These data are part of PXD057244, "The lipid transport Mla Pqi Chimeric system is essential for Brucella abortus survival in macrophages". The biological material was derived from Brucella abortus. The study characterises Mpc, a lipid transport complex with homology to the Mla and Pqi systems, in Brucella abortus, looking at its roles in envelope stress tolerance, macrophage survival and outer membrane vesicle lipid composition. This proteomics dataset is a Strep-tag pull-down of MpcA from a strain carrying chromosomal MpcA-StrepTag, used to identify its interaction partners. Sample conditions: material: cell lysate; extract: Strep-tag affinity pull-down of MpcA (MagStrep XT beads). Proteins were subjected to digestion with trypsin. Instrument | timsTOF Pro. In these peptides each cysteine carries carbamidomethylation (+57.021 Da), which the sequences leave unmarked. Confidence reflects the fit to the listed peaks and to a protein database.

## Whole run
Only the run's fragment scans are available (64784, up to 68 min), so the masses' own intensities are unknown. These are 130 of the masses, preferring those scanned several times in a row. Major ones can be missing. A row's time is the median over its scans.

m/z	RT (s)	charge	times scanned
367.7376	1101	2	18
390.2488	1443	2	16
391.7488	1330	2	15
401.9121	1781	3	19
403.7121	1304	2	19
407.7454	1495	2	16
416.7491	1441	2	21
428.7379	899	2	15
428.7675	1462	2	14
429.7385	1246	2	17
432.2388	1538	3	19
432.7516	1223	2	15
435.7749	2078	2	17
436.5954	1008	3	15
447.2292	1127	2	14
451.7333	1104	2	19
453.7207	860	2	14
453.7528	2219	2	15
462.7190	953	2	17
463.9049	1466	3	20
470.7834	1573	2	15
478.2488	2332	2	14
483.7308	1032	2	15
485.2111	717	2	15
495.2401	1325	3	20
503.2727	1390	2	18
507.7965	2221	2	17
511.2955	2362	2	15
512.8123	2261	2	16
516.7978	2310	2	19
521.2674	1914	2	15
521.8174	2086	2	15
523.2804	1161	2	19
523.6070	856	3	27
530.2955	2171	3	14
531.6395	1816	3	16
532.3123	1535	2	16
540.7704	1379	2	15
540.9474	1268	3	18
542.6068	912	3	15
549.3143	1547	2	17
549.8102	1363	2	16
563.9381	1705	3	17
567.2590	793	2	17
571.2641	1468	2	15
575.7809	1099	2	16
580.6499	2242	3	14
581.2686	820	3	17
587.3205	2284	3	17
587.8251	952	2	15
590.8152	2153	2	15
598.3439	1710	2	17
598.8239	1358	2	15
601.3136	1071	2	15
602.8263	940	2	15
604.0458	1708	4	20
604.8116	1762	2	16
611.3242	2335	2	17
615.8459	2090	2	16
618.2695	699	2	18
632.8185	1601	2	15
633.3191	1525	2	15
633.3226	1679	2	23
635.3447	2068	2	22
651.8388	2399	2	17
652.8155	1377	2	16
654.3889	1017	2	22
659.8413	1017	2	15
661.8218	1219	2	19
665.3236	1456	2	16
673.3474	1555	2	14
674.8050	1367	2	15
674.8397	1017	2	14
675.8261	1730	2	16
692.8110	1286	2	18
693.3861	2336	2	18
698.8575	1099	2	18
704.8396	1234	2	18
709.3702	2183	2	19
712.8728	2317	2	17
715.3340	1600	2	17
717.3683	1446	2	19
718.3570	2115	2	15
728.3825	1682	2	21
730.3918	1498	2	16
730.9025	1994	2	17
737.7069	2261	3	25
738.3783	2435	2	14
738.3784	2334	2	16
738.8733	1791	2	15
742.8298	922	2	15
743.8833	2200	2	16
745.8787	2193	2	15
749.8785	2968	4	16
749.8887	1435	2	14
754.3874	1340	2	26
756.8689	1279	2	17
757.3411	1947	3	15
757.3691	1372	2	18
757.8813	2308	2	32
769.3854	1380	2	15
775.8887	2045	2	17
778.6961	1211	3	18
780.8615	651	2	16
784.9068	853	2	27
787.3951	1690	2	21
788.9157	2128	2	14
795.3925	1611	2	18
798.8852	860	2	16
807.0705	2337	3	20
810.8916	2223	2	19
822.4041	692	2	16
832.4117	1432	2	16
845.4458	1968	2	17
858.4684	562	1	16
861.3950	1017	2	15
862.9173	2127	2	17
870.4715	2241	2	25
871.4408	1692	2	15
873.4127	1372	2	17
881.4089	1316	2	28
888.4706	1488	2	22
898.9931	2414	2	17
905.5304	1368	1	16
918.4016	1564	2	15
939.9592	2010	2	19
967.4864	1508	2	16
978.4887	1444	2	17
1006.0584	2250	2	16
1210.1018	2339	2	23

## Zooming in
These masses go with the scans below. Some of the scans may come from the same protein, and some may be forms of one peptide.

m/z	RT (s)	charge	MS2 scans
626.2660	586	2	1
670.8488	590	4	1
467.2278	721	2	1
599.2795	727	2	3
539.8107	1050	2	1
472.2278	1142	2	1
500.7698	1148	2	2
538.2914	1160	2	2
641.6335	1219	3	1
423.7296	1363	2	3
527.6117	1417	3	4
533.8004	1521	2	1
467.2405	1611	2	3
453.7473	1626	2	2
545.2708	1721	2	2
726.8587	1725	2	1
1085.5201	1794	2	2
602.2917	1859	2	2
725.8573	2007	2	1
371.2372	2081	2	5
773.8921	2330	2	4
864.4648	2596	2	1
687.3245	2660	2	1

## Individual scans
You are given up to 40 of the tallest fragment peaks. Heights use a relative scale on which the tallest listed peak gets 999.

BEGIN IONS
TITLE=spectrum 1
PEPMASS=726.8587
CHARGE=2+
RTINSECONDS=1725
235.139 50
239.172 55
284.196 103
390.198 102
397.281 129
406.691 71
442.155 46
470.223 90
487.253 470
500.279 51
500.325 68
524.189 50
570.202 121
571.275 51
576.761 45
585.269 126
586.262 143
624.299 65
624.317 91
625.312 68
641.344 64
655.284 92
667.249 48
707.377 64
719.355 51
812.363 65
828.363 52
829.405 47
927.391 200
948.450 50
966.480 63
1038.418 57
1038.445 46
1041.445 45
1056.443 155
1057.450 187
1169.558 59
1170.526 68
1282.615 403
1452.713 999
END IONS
Match: GLLLEDGMHPNEK (confident, 99%)
Source protein: Lipase/acylhydrolase domain protein (BruAb1_0083, Q57FT4)
Marked peaks: b3 284.20; y3 390.20; b4 397.28; y7++ 406.69; y4-NH3 470.22; y4 487.25; y10-NH3++ 576.76; y10++ 585.27; y5 624.32; b6 641.34; y7 812.36; b8 829.41; y8 927.39; b9-H2O 948.45; b9 966.48; y9-H2O 1038.42; y9 1056.44; y9 M+1 1057.45; y11 1282.62; p 1452.71

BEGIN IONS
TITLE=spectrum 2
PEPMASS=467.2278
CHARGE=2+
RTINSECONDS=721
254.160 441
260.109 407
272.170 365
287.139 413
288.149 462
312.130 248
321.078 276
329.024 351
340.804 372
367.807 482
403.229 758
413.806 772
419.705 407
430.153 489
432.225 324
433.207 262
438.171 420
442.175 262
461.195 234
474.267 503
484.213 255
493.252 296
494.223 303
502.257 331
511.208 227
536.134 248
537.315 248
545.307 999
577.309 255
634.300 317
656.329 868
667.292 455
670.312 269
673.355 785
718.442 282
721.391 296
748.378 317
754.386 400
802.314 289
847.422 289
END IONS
Match: EMQAAVER (confident, 99%)
Source protein: Coenzyme A biosynthesis bifunctional protein CoaBC (coaBC, Q576Q2)
Marked peaks: y2-NH3 287.14; y3 403.23; b4-H2O 442.18; y4 474.27; y5 545.31; y6-NH3 656.33; y6 673.36

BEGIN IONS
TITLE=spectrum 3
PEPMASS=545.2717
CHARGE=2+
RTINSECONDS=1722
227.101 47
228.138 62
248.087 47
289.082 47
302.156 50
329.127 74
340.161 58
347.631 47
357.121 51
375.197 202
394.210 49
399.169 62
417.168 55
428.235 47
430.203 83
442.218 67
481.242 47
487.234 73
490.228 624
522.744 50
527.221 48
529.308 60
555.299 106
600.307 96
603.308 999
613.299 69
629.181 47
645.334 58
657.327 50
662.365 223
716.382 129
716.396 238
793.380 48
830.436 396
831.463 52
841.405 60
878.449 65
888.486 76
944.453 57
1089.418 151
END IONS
Match: GAMNLIDAER (confident, 99%)
Source protein: Carbohydrate kinase, PfkB family (BruAb1_0165, Q57FK7)
Marked peaks: y5++ 302.16; b4-NH3 357.12; y3 375.20; y8++ 481.24; b5 487.23; y4 490.23; b6 600.31; y5 603.31; y6 716.40; y7 830.44; y8-NH3 944.45

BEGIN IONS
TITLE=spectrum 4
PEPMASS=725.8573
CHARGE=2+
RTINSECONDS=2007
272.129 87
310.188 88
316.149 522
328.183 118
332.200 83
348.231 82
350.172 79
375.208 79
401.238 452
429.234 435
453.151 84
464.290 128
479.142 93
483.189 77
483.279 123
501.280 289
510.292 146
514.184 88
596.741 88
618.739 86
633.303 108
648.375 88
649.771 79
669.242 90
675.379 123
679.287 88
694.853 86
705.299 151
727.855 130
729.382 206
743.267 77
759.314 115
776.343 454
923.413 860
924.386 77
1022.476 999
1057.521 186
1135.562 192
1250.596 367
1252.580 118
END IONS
Match: TVDIVFANEDEAK (confident, 99%)
Source protein: Carbohydrate kinase, PfkB family (BruAb1_0165, Q57FK7)
Marked peaks: b3 316.15; a4 401.24; b4 429.23; b5-H2O 510.29; b6 675.38; y6 705.30; y7-NH3 759.31; y7 776.34; y8 923.41; y9 1022.48; y10 1135.56; y11 1250.60

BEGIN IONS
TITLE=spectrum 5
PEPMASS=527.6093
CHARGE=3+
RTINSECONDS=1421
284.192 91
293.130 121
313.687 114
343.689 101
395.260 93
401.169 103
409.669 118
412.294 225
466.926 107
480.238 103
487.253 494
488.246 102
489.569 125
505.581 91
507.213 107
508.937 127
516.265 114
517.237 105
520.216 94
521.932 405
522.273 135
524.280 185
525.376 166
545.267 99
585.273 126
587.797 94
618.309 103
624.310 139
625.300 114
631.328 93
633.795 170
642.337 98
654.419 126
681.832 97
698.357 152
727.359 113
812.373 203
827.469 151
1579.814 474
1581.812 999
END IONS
Compared with scan 1, the neutral mass is about 128.10 Da heavier. Shared peaks include scan 1's y4, y5, y7 and y10++. Moved by the same mass: scan 1's b3 to 412.29 (b4 here), b4 to 525.38 (b5 here).
Match: KGLLLEDGMHPNEK (confident, 99%)
Source protein: Lipase/acylhydrolase domain protein (BruAb1_0083, Q57FT4)
Marked peaks: b4-NH3 395.26; b4 412.29; y4 487.25; y9-NH3++ 520.22; p-NH3+++ 521.93; b5 525.38; y10++ 585.27; b11-NH3++ 587.80; y5 624.31; b6 654.42; y12++ 698.36; y7 812.37

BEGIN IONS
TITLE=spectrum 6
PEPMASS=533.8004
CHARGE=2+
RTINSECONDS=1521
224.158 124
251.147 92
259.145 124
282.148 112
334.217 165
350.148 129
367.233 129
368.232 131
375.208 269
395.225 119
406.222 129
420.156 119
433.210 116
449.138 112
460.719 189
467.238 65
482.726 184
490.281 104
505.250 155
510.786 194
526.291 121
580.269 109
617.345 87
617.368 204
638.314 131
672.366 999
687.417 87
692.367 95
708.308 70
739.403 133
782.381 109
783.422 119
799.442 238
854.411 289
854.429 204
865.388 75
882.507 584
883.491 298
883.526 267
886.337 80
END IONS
Match: SPPLPETGIR (fairly confident, 90%)
Source protein: histidine kinase (BruAb2_0749, Q577N3)
Marked peaks: b3 282.15; a4 367.23; b4 395.23; y9++ 490.28; y6 672.37; y8 882.51

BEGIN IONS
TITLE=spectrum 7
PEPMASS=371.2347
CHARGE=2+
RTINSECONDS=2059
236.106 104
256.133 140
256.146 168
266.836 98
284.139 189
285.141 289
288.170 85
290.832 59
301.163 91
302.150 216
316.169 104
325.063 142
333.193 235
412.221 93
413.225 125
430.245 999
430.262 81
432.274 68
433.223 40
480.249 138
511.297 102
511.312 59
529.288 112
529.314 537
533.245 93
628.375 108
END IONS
Match: unassigned

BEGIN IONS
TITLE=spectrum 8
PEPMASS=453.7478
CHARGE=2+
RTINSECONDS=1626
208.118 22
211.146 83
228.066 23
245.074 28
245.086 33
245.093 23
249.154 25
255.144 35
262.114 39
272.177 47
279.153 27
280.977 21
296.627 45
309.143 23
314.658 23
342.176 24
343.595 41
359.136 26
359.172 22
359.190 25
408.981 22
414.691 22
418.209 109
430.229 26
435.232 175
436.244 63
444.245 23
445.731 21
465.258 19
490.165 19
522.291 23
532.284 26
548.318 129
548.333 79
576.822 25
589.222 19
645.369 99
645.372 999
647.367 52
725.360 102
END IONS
Match: FNPIYPR (confident, 98%)
Source protein: Lipase/acylhydrolase domain protein (BruAb1_0083, Q57FT4)
Marked peaks: int. PI 211.15; b2-NH3 245.09; y2-NH3 255.14; b2 262.11; y2 272.18; b3 359.17; y3-NH3 418.21; y3 435.23; y4 548.32; y5 645.37

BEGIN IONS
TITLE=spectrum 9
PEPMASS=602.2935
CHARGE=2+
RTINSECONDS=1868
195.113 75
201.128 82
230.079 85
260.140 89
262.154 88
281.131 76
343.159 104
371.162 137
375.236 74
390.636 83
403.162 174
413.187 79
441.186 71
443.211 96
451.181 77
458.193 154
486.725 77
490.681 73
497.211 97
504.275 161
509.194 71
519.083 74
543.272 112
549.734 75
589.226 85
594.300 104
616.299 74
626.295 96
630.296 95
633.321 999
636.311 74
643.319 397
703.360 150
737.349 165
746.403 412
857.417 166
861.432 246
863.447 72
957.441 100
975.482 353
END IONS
Match: DLNDIEEISR (confident, 99%)
Source protein: histidine kinase (BruAb2_0749, Q577N3)
Marked peaks: int. ND 230.08; y2 262.15; b3 343.16; y3 375.24; b4 458.19; y4 504.28; y5-NH3 616.30; y5 633.32; y6 746.40; y7 861.43; y8 975.48

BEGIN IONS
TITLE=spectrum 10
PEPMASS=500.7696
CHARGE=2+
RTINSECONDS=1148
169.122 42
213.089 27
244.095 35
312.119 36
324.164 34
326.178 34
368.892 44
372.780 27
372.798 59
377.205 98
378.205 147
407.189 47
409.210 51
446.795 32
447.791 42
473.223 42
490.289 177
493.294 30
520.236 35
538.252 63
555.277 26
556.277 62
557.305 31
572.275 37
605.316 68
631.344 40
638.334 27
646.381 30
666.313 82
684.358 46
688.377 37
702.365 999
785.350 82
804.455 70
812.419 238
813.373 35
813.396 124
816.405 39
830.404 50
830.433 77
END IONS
Match: GIQPDITEK (confident, 99%)
Source protein: Lipase/acylhydrolase domain protein (BruAb1_0083, Q57FT4)
Marked peaks: int. PD 213.09; y3 377.21; y4 490.29; y5 605.32; y6-H2O 684.36; y6 702.37; y7-H2O 812.42; y7-NH3 813.40; y7 830.43

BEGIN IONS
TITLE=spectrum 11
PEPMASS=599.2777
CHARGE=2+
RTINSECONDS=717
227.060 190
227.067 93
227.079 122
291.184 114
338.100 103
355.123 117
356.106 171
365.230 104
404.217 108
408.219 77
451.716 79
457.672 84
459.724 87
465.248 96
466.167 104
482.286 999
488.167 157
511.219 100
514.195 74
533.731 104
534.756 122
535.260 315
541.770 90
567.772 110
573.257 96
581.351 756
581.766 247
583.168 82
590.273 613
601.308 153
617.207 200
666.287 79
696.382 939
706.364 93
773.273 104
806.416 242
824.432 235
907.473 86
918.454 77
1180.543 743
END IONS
Match: EDEQDVGHIR (confident, 99%)
Source protein: Coenzyme A biosynthesis bifunctional protein CoaBC (coaBC, Q576Q2)
Marked peaks: b2-H2O 227.07; y5++ 291.18; b3-H2O 356.11; y7-NH3++ 404.22; y4-NH3 465.25; y4 482.29; int. DEQD 488.17; y9++ 534.76; y5 581.35; p-H2O++ 590.27; b5 617.21; y6 696.38; y7-H2O 806.42; y7 824.43

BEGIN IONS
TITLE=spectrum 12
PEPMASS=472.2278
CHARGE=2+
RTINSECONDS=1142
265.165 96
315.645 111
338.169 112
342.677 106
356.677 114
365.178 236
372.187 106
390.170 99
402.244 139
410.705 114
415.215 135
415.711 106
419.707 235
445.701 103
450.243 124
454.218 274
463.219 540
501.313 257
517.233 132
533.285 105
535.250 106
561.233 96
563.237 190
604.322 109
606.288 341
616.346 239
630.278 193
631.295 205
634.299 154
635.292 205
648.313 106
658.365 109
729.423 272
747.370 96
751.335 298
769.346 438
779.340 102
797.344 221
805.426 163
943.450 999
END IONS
Match: no confident match

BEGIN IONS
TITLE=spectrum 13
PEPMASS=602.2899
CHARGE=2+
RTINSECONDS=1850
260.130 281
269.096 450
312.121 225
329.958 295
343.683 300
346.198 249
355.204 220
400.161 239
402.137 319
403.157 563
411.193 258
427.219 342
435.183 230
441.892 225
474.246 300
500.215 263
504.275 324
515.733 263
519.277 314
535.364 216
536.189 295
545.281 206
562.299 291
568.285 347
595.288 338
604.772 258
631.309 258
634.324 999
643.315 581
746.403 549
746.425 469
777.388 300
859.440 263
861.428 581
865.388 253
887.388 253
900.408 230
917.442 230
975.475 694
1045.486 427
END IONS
Same precursor as scan 9 and at about the same time. The peaks in common include scan 9's y4, y6, y7 and y8.
Match: DLNDIEEISR (fairly confident, 90%)
Source protein: histidine kinase (BruAb2_0749, Q577N3)
Marked peaks: y4 504.28; y6 746.40; y7 861.43; y8 975.48

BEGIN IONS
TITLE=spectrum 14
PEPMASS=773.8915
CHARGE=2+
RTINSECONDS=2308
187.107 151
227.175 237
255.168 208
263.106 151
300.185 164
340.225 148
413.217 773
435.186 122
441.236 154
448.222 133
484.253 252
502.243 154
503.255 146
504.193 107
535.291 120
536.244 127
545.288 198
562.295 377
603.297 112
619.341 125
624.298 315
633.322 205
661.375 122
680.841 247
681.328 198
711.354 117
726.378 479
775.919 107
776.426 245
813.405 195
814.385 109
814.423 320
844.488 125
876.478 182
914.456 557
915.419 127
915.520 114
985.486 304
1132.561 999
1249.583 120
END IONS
Match: SVIDFATSELAHEK (confident, 99%)
Source protein: histidine kinase (BruAb2_0749, Q577N3)
Marked peaks: b2 187.11; y3 413.22; int. DFAT 435.19; y4 484.25; b5 562.30; y11++ 624.30; b6 633.32; y12++ 680.84; y6 726.38; y7 813.41; y8 914.46; y9 985.49; y10 1132.56

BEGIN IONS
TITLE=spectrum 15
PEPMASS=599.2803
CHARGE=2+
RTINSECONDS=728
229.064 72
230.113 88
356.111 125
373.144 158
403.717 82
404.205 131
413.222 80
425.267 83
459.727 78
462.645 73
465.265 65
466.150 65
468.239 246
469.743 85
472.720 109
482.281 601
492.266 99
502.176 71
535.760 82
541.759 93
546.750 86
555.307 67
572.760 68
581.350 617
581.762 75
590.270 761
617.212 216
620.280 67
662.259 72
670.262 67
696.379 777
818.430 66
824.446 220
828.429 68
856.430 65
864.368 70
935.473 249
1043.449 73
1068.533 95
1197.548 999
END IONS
The same precursor as scan 11 and at about the same time. The peaks in common include that scan's b5, y4, y5, y6 and y7.
Match: EDEQDVGHIR (confident, 99%)
Source protein: Coenzyme A biosynthesis bifunctional protein CoaBC (coaBC, Q576Q2)
Marked peaks: b3-H2O 356.11; y7-H2O++ 403.72; y7-NH3++ 404.21; y3 425.27; y4-NH3 465.27; y8-H2O++ 468.24; y4 482.28; b4 502.18; y5 581.35; p-H2O++ 590.27; b5 617.21; y6 696.38; y7 824.45; y8-H2O 935.47; p 1197.55

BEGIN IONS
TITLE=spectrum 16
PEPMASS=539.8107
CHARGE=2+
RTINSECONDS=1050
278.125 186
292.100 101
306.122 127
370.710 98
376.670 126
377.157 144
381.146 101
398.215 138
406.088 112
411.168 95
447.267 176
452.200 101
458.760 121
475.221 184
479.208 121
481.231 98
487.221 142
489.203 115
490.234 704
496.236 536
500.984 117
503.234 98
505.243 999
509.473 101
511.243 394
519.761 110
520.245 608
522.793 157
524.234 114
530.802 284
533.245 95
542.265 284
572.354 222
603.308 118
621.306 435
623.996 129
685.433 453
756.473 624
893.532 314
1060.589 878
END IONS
Match: QGHAIAAALAR (fairly confident, 90%)
Source protein: Coenzyme A biosynthesis bifunctional protein CoaBC (coaBC, Q576Q2)
Marked peaks: b3-NH3 306.12; b4-NH3 377.16; y9++ 447.27; b5-NH3 490.23; p-H2O++ 530.80; y6 572.35; y7 685.43; y8 756.47; y9 893.53

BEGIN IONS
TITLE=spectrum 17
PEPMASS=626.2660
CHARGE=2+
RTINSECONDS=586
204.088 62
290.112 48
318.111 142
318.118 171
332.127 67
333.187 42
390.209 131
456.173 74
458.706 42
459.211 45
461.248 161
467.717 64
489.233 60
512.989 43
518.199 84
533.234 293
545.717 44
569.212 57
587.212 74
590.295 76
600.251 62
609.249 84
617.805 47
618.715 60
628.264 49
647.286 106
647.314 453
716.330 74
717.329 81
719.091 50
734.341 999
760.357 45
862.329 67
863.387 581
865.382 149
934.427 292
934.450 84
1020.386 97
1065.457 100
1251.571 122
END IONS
Match: GEMAESGEAGTGR (confident, 99%)
Source protein: Coenzyme A biosynthesis bifunctional protein CoaBC (coaBC, Q576Q2)
Marked peaks: a3 290.11; b3 318.11; int. EMA 332.13; y3 333.19; y4 390.21; y10-H2O++ 458.71; y10-H2O++ M+1 459.21; y5 461.25; y10++ 467.72; b5 518.20; y11++ 533.23; b6-H2O 587.21; y6 590.30; y7 647.31; y8-H2O 716.33; y8-NH3 717.33; y8 734.34; b9 862.33; y9 863.39; y10 934.43; b11 1020.39; y11 1065.46

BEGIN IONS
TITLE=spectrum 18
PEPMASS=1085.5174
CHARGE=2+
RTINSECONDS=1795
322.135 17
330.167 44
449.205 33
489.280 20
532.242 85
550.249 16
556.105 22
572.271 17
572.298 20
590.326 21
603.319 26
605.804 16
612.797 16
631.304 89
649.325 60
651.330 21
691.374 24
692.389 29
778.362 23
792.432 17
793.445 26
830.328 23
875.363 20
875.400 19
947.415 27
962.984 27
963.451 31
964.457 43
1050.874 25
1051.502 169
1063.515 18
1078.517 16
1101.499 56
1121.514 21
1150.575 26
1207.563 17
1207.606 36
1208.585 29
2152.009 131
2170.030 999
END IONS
Match: GYEVTVENAGVSGDTTTGGLSR (confident, 99%)
Source protein: Lipase/acylhydrolase domain protein (BruAb1_0083, Q57FT4)
Marked peaks: a3 322.14; int. EVT 330.17; b4 449.21; y5 489.28; b5-H2O 532.24; b5 550.25; y6 590.33; b6-H2O 631.30; b6 649.33; y7 691.37; b7 778.36; y8 792.43; b9 963.45; y10 964.46; y11 1051.50; y12 1150.58; y13 1207.61; p 2170.03

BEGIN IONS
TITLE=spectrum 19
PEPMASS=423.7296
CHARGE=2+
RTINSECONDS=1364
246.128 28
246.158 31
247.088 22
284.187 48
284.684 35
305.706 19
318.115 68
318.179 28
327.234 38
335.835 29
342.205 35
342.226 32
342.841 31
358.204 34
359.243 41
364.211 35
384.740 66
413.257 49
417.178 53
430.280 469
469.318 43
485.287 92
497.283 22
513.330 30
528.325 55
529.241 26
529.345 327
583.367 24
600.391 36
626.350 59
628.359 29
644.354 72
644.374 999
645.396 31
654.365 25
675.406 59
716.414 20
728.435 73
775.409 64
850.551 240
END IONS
Match: AMDVALAR (confident, 99%)
Source protein: Tol-Pal system protein TolQ (tolQ, Q57BI0)
Marked peaks: y2 246.16; b3 318.12; y3 359.24; y4-NH3 413.26; b4 417.18; y4 430.28; y5 529.35; y6-H2O 626.35; y6 644.37; y7 775.41

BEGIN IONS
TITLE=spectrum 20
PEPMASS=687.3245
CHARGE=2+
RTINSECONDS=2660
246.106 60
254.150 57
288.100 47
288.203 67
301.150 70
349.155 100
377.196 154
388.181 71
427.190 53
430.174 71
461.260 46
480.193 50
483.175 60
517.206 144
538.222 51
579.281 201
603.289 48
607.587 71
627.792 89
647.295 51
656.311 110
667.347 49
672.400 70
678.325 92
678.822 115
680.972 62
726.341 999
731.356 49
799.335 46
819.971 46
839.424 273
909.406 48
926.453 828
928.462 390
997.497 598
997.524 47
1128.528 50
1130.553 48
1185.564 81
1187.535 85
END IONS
Match: TSGMASIFMAAMR (confident, 99%)
Source protein: Tol-Pal system protein TolQ (tolQ, Q57BI0)
Marked peaks: b3 246.11; y3 377.20; b5-H2O 430.17; b6-H2O 517.21; y5 579.28; y12-H2O++ 627.79; p-H2O++ 678.33; p-NH3++ 678.82; y6 726.34; y7 839.42; y8 926.45; y9 997.50; y10 1128.53; y11 1185.56

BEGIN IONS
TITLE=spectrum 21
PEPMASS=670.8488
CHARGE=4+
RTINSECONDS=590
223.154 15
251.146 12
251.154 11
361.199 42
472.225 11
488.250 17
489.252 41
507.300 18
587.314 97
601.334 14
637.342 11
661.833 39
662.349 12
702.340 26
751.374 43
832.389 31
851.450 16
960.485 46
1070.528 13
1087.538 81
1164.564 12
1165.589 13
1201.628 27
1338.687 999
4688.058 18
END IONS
Match: unidentified
Some peaks fit a peptide that may have been co-isolated: HIQKEDVPSER, 2+, precursor 669.34. Ions: y4 488.25; y5 587.31; y6 702.34; b6 751.37; y9 1087.54

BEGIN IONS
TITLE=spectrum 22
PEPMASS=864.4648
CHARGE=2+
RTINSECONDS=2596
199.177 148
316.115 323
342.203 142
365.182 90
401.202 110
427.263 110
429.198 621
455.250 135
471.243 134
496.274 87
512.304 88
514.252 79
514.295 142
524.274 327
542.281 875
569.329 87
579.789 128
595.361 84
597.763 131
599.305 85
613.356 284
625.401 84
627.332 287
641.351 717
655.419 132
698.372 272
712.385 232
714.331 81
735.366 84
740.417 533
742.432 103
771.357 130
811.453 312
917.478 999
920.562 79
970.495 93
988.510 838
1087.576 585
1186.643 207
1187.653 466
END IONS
Match: EADLIVVAPATADLMAK (fairly confident, 90%)
Source protein: Coenzyme A biosynthesis bifunctional protein CoaBC (coaBC, Q576Q2)
Marked peaks: b3 316.12; int. DLI 342.20; a4 401.20; b4 429.20; b5-H2O 524.27; b5 542.28; a6 613.36; b6 641.35; b7 740.42; b8 811.45; y9 917.48; y10-H2O 970.50; y10 988.51; y11 1087.58; y12 1186.64

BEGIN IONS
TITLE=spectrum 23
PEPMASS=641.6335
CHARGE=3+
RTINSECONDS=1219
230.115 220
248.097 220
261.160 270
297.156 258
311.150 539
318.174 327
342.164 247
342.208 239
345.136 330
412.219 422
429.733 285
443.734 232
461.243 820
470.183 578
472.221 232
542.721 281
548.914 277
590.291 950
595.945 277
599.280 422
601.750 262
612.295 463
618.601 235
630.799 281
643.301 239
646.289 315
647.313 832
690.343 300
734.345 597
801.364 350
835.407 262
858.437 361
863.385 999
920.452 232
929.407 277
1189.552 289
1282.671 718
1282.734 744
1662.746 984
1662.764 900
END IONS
Compared with scan 17, this peptide measures about 671.36 Da heavier. Shared peaks include scan 17's y5, y6, y7, y8 and y9. Shifted by that mass: scan 17's b5 to 1189.55 (b11 here).
Match: FIGPEKGEMAESGEAGTGR (fairly confident, 90%)
Source protein: Coenzyme A biosynthesis bifunctional protein CoaBC (coaBC, Q576Q2)
Marked peaks: int. AGT 230.12; b2 261.16; int. GPEK 412.22; y5 461.24; y6 590.29; y7 647.31; y8 734.35; b8 858.44; y9 863.39; b11 1189.55; y17 1662.75

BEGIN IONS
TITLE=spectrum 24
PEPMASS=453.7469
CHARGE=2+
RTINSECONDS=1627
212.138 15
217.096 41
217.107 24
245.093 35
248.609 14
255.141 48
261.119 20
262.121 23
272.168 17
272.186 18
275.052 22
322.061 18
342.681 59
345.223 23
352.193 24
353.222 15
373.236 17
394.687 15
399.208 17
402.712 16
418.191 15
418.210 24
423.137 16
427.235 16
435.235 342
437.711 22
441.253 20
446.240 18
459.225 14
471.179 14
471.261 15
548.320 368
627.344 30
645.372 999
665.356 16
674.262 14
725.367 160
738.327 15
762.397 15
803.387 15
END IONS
The same precursor as scan 8 and at about the same time. Shared peaks include scan 8's b2, y3, y4 and y5.
Match: FNPIYPR (confident, 99%)
Source protein: Lipase/acylhydrolase domain protein (BruAb1_0083, Q57FT4)
Marked peaks: b2-NH3 245.09; b2 262.12; y3-NH3 418.21; y3 435.24; int. PIYP 471.26; y4 548.32; y5 645.37

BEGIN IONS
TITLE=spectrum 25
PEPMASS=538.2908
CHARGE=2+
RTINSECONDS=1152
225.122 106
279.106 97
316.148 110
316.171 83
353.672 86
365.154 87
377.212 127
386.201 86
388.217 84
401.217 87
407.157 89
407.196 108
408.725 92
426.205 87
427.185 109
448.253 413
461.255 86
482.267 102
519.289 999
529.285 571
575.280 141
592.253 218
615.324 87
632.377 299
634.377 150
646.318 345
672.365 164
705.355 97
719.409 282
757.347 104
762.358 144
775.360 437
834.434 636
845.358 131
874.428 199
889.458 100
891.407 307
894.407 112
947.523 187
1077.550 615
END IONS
Match: QIDSLAATTR (confident, 99%)
Source protein: histidine kinase (BruAb2_0749, Q577N3)
Marked peaks: b2-NH3 225.12; y3 377.21; b4-H2O 426.21; b4-NH3 427.19; y4 448.25; y5 519.29; p-H2O++ 529.29; y6 632.38; y7 719.41; y8 834.43; y9 947.52

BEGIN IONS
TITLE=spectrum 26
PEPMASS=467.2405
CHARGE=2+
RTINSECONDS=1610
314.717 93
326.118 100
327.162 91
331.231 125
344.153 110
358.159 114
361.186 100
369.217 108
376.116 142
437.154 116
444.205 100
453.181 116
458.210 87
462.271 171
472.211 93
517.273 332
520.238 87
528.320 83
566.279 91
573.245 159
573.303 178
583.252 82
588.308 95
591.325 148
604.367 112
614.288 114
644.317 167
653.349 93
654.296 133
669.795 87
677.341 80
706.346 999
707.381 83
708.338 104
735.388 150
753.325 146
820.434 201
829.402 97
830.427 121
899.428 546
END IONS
Match: NLDEMLAK (confident, 99%)
Source protein: Lipase/acylhydrolase domain protein (BruAb1_0083, Q57FT4)
Marked peaks: y3 331.23; int. LDE 358.16; int. DEM 376.12; y4 462.27; b4 472.21; y5-H2O 573.30; y5 591.33; y6 706.35

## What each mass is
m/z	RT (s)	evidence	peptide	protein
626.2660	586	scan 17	GEMAESGEAGTGR	coaBC
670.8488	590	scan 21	unassigned	-
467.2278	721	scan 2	EMQAAVER	coaBC
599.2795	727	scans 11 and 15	EDEQDVGHIR	coaBC
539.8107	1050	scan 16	QGHAIAAALAR	coaBC
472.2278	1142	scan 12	unassigned	-
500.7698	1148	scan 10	GIQPDITEK	Lipase/acylhydrolase domain protein (Q57FT4)
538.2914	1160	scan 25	QIDSLAATTR	histidine kinase (Q577N3)
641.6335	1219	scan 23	FIGPEKGEMAESGEAGTGR	coaBC
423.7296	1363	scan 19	AMDVALAR	tolQ
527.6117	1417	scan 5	KGLLLEDGMHPNEK	Lipase/acylhydrolase domain protein (Q57FT4)
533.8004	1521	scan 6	SPPLPETGIR	histidine kinase (Q577N3)
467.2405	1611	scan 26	NLDEMLAK	Lipase/acylhydrolase domain protein (Q57FT4)
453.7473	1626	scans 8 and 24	FNPIYPR	Lipase/acylhydrolase domain protein (Q57FT4)
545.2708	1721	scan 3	GAMNLIDAER	Carbohydrate kinase, PfkB family (Q57FK7)
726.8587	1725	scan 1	GLLLEDGMHPNEK	Lipase/acylhydrolase domain protein (Q57FT4)
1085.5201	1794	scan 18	GYEVTVENAGVSGDTTTGGLSR	Lipase/acylhydrolase domain protein (Q57FT4)
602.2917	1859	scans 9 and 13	DLNDIEEISR	histidine kinase (Q577N3)
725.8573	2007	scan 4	TVDIVFANEDEAK	Carbohydrate kinase, PfkB family (Q57FK7)
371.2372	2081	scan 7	unassigned	-
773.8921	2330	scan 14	SVIDFATSELAHEK	histidine kinase (Q577N3)
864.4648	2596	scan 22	EADLIVVAPATADLMAK	coaBC
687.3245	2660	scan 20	TSGMASIFMAAMR	tolQ

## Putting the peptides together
- Scans 1, 5, 8, 10, 18, 24 and 26: 6 peptides of Lipase/acylhydrolase domain protein (BruAb1_0083, Q57FT4). These scans cover residues 85-106, 130-146, 173-179 and 200-213 of its 241 residues.
- Scans 2, 11, 15, 16, 17, 22 and 23: 6 peptides of Coenzyme A biosynthesis bifunctional protein CoaBC (coaBC, Q576Q2). These scans cover residues 69-78, 82-98, 149-167, 219-229 and 259-266 of its 406 residues.
- Scans 3 and 4: 2 peptides of Carbohydrate kinase, PfkB family (BruAb1_0165, Q57FK7). These scans cover residues 33-42 and 208-220 of its 330 residues.
- Scans 6, 9, 13, 14 and 25: 4 peptides of histidine kinase (BruAb2_0749, Q577N3). These scans cover residues 148-157, 233-242 and 302-325 of its 474 residues.
- Scans 19 and 20: 2 peptides of Tol-Pal system protein TolQ (tolQ, Q57BI0). These scans cover residues 83-95 and 118-125 of its 236 residues.